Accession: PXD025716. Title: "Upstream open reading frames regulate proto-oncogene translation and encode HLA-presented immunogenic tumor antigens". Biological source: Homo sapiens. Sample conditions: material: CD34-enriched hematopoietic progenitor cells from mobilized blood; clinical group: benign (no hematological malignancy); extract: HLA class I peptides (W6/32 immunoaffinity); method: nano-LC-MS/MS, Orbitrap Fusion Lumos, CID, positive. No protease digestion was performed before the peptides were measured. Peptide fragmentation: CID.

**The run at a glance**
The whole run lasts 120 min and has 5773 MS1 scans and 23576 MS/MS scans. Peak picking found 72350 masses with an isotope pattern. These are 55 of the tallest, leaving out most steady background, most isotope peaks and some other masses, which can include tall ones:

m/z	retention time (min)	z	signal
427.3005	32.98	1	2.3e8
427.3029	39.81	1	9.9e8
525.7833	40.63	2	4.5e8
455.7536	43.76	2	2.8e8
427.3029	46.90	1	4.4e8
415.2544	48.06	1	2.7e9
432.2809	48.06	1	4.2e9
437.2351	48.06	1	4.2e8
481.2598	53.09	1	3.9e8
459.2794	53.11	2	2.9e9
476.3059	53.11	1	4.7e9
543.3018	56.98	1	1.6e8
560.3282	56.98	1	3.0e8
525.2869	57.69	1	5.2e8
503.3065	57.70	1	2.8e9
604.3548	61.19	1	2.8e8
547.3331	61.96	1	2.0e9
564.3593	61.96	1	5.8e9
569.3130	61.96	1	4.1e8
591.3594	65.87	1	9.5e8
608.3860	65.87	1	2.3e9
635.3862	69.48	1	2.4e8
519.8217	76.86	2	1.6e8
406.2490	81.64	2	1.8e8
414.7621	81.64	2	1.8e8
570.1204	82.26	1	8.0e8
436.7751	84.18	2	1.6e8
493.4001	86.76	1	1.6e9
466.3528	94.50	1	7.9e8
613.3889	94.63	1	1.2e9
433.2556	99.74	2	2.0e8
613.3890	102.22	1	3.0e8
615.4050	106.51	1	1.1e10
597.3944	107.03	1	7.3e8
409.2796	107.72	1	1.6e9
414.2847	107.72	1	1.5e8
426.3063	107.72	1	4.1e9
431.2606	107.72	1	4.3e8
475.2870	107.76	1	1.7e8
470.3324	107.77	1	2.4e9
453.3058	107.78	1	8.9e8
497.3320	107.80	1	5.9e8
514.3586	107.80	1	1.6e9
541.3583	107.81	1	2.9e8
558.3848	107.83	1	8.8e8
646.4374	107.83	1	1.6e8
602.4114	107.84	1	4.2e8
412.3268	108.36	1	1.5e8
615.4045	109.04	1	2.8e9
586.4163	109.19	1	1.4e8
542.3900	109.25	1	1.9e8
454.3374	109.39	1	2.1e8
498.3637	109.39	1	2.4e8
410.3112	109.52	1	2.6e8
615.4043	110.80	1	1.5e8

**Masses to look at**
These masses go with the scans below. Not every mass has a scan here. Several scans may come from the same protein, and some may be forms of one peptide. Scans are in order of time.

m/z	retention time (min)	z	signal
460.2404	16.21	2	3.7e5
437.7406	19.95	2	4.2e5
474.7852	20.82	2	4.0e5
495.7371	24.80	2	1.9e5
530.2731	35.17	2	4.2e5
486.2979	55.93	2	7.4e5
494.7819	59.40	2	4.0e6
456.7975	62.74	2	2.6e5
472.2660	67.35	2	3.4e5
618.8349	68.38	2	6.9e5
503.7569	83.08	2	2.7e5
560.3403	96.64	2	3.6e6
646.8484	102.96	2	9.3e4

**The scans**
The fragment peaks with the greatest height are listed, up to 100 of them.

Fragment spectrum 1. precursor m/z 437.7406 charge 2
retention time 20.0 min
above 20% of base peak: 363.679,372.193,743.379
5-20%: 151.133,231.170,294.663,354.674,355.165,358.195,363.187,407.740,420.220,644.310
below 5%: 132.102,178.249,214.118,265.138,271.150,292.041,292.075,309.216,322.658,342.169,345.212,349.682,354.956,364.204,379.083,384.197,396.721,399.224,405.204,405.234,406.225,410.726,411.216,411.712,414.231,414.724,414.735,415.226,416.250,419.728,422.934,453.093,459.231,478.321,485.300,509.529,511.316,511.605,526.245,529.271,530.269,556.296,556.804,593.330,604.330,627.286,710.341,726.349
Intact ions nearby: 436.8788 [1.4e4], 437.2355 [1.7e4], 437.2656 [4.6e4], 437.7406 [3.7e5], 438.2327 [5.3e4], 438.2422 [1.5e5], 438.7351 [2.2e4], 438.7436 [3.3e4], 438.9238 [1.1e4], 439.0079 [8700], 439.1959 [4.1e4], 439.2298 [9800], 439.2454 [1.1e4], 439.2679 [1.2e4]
Ion assignments: 132.102 y_1 +L, 231.170 y_2 +V, 345.212 y_3 +N, 416.250 y_4 +A, 604.330 y_6 +ST, 271.150 b_2 +NR, 459.231 b_4 +ST, 530.269 b_5 +A, 644.310 b_6 +N, 322.658 b_6 2+, 743.379 b_7 +V, 372.193 b_7 2+, 399.224 y_4-NH3, 627.286 b_6-NH3, 726.349 b_7-NH3, 363.187 b_7-H2O 2+, 363.679 b_7-NH3 2+, 214.118 int NV
Leading candidate: NRSTANVL (secure)

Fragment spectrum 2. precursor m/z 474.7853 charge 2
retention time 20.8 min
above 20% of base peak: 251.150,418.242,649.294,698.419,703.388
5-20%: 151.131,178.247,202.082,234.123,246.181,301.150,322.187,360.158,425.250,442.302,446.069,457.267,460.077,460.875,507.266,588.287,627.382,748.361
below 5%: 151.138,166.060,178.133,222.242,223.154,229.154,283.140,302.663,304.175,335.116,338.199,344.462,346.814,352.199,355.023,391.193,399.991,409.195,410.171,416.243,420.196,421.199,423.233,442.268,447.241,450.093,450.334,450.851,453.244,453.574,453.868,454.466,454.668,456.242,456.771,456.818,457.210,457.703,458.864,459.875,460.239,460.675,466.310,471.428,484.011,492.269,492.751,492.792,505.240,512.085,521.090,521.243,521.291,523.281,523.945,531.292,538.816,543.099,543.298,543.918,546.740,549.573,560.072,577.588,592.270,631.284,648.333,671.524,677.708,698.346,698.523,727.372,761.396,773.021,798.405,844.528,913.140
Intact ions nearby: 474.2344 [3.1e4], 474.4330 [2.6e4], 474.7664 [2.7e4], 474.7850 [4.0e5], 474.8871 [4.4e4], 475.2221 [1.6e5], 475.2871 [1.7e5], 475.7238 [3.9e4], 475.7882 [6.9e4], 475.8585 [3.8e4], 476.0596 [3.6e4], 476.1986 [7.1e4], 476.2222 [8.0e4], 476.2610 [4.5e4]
Ion assignments: 246.181 y_2 +KV, 442.302 y_4 +PV, 627.382 y_6 +GQ, 698.419 y_7 +A, 418.242 y_8 2+ +H, 251.150 b_2 +IH, 322.187 b_3 +A, 507.266 b_5 +GQ, 302.663 b_6 2+ +P, 703.388 b_7 +V, 352.199 b_7 2+, 416.243 b_8 2+ +K, 229.154 y_2-NH3, 304.175 b_3-H2O, 223.154 a_2, 283.140 int GQP
Leading candidate: IHAGQPVKV (secure)

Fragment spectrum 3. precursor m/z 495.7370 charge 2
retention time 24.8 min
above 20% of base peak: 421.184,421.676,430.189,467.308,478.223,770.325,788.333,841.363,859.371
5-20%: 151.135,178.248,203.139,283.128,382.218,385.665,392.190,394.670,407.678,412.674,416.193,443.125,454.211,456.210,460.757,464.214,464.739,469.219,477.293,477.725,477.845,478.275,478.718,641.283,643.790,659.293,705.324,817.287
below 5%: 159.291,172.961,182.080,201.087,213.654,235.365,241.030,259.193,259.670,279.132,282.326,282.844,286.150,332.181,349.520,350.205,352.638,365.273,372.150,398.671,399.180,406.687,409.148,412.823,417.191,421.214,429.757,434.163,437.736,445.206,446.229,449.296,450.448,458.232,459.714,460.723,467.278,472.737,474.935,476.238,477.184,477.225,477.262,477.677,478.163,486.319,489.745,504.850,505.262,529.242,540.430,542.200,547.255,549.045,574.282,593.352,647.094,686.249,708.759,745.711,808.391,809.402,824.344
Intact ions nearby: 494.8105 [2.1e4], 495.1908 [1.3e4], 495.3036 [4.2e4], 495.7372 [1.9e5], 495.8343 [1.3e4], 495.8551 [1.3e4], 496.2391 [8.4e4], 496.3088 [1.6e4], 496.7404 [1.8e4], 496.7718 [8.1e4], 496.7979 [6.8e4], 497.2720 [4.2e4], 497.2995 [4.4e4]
Ion assignments: 203.139 y_2 +AL, 332.181 y_3 +E, 574.282 y_6 +AGN, 705.324 y_7 +M, 286.150 b_2 +ER, 417.191 b_3 +M, 659.293 b_6 +AGN, 788.333 b_7 +E, 394.670 b_7 2+, 859.371 b_8 +A, 430.189 b_8 2+, 399.180 b_3-H2O, 641.283 b_6-H2O, 770.325 b_7-H2O, 385.665 b_7-H2O 2+, 841.363 b_8-H2O, 421.184 b_8-H2O 2+, 421.676 b_8-NH3 2+, 201.087 int EA, 372.150 int AGNE
Leading candidate: ERMAGNEAL (secure)

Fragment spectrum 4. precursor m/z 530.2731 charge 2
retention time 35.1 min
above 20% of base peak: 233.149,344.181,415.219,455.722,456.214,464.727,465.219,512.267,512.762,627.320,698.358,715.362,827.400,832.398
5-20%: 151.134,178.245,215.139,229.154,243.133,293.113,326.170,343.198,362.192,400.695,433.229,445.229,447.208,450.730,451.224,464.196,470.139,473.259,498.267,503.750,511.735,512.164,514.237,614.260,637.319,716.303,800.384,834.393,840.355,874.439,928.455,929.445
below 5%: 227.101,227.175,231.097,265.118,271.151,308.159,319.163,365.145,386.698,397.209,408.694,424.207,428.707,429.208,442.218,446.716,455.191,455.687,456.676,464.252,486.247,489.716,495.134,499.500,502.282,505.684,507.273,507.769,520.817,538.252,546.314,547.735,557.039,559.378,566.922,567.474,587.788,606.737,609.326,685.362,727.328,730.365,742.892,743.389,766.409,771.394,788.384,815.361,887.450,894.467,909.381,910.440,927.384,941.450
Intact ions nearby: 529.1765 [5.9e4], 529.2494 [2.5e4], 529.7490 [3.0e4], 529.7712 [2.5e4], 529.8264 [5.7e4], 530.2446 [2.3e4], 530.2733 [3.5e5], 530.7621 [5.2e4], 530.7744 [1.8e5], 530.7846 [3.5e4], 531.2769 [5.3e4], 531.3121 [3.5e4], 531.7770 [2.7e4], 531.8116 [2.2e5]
Ion assignments: 233.149 y_2 +TL, 362.192 y_3 +E, 433.229 y_4 +A, 546.314 y_5 +L, 271.151 b_2 +NR, 514.237 b_4 +NE, 627.320 b_5 +L, 698.358 b_6 +A, 827.400 b_7 +E, 928.455 b_8 +T, 464.727 b_8 2+, 215.139 y_2-H2O, 344.181 y_3-H2O, 415.219 y_4-H2O, 771.394 y_7-H2O, 464.252 y_8-H2O 2+, 910.440 b_8-H2O, 455.722 b_8-H2O 2+, 456.214 b_8-NH3 2+, 231.097 int ET, 243.133 int EL
Leading candidate: NRNELAETL (secure)

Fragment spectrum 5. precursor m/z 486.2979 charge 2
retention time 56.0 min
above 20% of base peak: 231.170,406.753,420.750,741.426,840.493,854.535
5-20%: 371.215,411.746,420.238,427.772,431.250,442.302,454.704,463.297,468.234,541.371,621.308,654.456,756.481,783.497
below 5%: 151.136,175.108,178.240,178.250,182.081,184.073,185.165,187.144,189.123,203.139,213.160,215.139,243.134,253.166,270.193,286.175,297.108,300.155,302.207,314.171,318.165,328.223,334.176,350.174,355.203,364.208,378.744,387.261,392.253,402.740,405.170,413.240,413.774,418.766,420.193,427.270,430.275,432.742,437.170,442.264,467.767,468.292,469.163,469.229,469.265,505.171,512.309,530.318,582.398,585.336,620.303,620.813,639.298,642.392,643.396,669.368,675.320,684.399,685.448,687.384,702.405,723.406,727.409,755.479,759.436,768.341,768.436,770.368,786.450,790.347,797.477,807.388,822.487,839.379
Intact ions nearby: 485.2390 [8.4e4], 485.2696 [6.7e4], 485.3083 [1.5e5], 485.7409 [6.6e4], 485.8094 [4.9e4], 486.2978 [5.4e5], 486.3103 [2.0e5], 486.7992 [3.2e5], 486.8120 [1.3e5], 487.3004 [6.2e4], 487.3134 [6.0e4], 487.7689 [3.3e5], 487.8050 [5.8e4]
Ion assignments: 231.170 y_2 +VL, 387.261 y_4 +GV, 702.405 y_7 +ISD, 270.193 b_2 +LR, 585.336 b_5 +ISD, 741.426 b_7 +GV, 371.215 b_7 2+, 840.493 b_8 +V, 420.750 b_8 2+, 213.160 y_2-H2O, 684.399 y_7-H2O, 253.166 b_2-NH3, 822.487 b_8-H2O, 411.746 b_8-H2O 2+
Leading candidate: LRISDGVVL (probable); or LRTAVAEVL (outside chance)
Probably mixed in: KLTVVLEAV/2 at m/z 486.31, with 189.123 y_2, 318.165 y_3, 431.250 y_4, 442.302 b_4, 530.318 y_5, 541.371 b_5, 654.456 b_6, 783.497 b_7, 854.535 b_8

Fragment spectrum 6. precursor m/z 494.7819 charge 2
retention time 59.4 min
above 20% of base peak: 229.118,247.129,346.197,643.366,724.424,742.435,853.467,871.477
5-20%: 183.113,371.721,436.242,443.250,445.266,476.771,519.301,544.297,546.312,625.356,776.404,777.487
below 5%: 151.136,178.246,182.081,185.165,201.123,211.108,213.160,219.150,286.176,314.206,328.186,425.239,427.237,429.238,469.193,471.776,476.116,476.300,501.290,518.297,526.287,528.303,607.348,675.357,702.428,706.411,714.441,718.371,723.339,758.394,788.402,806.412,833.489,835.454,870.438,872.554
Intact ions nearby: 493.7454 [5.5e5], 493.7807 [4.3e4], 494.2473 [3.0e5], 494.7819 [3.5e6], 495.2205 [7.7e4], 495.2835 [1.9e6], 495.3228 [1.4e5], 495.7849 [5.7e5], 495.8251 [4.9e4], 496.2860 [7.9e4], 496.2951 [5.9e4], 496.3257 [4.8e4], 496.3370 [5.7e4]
Ion assignments: 247.129 y_2 +EV, 346.197 y_3 +V, 445.266 y_4 +V, 546.312 y_5 +T, 675.357 y_6 +E, 776.404 y_7 +T, 213.160 b_2 +VI, 314.206 b_3 +T, 443.250 b_4 +E, 544.297 b_5 +T, 643.366 b_6 +V, 742.435 b_7 +V, 871.477 b_8 +E, 229.118 y_2-H2O, 328.186 y_3-H2O, 528.303 y_5-H2O, 758.394 y_7-H2O, 425.239 b_4-H2O, 526.287 b_5-H2O, 625.356 b_6-H2O, 724.424 b_7-H2O, 853.467 b_8-H2O, 185.165 a_2, 714.441 a_7, 183.113 int TV-H2O, 201.123 int TV, 429.238 int ETVV
Leading candidate: VITETVVEV (secure)

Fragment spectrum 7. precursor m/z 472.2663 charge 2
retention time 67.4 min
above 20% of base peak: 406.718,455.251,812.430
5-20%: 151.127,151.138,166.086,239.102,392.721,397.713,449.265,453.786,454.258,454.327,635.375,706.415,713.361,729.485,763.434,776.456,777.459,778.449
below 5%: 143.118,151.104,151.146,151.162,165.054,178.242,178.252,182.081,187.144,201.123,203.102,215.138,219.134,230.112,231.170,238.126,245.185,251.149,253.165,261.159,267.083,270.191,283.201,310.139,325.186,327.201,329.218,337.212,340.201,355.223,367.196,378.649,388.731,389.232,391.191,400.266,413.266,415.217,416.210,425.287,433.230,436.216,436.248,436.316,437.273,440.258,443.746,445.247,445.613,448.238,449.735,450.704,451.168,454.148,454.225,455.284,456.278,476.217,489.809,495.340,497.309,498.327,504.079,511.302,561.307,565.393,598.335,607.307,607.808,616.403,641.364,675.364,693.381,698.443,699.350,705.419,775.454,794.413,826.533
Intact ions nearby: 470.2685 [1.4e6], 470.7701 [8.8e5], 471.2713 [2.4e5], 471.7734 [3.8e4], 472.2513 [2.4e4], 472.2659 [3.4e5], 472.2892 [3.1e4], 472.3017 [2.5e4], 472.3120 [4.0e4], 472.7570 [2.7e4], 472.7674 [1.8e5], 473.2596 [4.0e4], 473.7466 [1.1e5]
Ion assignments: 231.170 y_2 +VL, 433.230 y_4 +SD, 693.381 y_6 +FL, 251.149 b_2 +IH, 511.302 b_4 +FL, 598.335 b_5 +S, 713.361 b_6 +D, 812.430 b_7 +V, 406.718 b_7 2+, 415.217 y_4-H2O, 675.364 y_6-H2O, 794.413 b_7-H2O, 397.713 b_7-H2O 2+
Leading candidate: IHFLSDVL (probable)

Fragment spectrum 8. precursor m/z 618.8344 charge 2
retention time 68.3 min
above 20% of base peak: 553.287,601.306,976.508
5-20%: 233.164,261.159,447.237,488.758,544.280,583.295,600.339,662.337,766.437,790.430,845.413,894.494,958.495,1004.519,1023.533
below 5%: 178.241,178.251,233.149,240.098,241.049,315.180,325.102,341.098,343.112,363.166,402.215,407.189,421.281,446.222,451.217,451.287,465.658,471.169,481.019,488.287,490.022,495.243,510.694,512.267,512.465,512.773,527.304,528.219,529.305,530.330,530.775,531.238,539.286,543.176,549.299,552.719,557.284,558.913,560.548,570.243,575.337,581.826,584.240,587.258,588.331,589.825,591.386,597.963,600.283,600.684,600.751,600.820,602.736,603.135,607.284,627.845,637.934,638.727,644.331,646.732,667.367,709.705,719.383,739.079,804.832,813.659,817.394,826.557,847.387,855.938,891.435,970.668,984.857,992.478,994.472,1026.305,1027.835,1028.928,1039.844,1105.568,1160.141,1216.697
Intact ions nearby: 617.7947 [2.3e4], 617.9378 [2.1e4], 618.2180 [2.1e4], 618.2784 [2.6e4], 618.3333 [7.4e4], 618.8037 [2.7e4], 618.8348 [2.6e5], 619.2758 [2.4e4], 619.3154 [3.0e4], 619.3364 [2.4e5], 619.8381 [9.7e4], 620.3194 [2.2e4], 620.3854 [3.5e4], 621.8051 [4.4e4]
Ion assignments: 233.149 y_2 +TL, 662.337 y_7, 790.430 y_8 +K, 976.508 y_9 +W, 488.758 y_9 2+, 261.159 b_2 +FI, 447.237 b_3 +W, 575.337 b_4 +K, 719.383 b_6 +SG, 891.435 b_8 +GD, 446.222 b_8 2+, 1004.519 b_9 +L, 1105.568 b_10 +T, 553.287 b_10 2+, 958.495 y_9-H2O, 544.280 b_10-H2O 2+, 233.164 a_2, 402.215 int WKS
Leading candidate: FIWKSGGDLTL (secure)

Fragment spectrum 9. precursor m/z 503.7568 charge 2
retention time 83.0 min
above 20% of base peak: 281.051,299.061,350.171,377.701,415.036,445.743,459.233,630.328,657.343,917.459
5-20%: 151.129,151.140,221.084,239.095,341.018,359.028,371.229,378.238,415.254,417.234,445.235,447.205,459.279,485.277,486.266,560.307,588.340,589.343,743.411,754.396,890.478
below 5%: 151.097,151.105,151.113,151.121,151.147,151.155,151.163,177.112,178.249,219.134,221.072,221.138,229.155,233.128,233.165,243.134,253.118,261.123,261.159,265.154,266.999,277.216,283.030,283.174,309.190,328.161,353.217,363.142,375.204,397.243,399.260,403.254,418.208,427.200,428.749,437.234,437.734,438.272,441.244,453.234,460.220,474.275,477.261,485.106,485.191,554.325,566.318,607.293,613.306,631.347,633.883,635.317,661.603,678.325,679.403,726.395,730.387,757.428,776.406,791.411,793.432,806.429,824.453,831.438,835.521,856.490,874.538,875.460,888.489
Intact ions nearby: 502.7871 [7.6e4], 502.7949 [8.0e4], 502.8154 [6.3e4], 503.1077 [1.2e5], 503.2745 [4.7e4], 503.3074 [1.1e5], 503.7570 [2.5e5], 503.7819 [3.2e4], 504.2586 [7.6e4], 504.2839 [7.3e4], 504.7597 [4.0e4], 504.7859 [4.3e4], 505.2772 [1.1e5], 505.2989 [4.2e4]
Ion assignments: 253.118 y_2 +YA, 350.171 y_3 +P, 560.307 y_5 +PL, 875.460 y_8 +PAF, 447.205 b_4, 657.343 b_6 +PL, 754.396 b_7 +P, 917.459 b_8 +Y, 726.395 a_7
Leading candidate: MPAFPLPYA (secure)

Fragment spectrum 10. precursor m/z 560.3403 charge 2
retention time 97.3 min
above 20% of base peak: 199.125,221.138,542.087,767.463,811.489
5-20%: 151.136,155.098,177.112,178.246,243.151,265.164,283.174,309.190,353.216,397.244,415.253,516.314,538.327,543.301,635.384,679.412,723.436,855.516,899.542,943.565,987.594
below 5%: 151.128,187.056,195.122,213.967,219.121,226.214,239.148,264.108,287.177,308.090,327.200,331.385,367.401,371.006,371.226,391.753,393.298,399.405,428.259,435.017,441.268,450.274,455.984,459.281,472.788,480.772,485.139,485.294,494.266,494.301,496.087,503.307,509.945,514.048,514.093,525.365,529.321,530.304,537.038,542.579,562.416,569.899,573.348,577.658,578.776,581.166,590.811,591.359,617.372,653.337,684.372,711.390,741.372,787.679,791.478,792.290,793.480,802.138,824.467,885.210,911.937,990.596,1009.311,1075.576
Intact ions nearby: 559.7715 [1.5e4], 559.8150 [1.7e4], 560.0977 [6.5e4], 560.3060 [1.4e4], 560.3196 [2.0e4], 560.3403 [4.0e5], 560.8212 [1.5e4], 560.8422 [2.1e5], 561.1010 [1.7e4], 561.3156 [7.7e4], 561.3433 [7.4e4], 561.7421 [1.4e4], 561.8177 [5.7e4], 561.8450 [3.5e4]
Ion assignments: no assignments
Leading candidate: unidentified

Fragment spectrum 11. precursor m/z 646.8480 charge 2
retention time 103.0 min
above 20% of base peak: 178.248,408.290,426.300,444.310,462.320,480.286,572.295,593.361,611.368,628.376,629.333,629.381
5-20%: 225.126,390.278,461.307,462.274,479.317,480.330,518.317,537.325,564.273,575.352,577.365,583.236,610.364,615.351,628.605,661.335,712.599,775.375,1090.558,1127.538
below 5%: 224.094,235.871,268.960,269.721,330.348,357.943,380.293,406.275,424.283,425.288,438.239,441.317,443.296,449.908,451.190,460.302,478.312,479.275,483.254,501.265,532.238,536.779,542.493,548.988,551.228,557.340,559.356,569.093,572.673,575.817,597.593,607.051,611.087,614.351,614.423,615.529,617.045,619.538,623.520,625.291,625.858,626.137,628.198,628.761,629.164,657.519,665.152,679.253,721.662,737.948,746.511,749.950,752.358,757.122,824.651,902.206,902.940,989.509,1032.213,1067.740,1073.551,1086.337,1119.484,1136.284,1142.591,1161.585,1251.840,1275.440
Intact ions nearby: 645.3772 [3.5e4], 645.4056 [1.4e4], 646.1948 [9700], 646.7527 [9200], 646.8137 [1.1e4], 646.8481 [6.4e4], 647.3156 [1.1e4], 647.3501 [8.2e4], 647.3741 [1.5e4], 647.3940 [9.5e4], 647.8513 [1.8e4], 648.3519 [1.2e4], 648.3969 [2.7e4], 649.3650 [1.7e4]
Ion assignments: 518.317 y_5, 661.335 b_5, 775.375 b_6 +N, 989.509 b_8 +TL, 1090.558 b_9 +T, 1161.585 b_10 +A, 614.351 y_6-H2O
Leading candidate: FLWDVNTLTAL (probable)

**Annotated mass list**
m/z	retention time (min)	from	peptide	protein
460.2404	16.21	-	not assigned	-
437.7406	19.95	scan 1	NRSTANVL	RSF1
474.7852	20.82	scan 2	IHAGQPVKV	EFTUD2
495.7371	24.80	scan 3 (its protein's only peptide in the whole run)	ERMAGNEAL	PROSER2 (rests on one peptide)
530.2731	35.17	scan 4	NRNELAETL	RSF1
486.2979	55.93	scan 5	LRISDGVVL	EFTUD2
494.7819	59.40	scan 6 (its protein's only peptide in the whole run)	VITETVVEV	ELF2 (rests on one peptide)
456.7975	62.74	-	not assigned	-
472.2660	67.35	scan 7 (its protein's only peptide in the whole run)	IHFLSDVL	LANCL2 (rests on one peptide)
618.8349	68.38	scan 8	FIWKSGGDLTL	WDR48
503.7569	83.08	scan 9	MPAFPLPYA	HGS
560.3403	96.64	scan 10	probably a PEG-type polymer or detergent, one of a series 44.026 Da apart in neutral mass	-
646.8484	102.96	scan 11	FLWDVNTLTAL	WDR48

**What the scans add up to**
- Scans 1 and 4: 2 peptides of Remodeling and spacing factor 1 (RSF1, Q96T23). These scans cover residues 194-202 and 264-271 of its 1441 residues.
- Scans 2 and 5: 2 peptides of 116 kDa U5 small nuclear ribonucleoprotein component (EFTUD2, Q15029). These scans cover residues 219-227 and 501-509 of its 972 residues.
- Scans 8 and 11: 2 peptides of WD repeat-containing protein 48 (WDR48, Q8TAF3). These scans cover residues 142-152 and 660-670 of its 677 residues.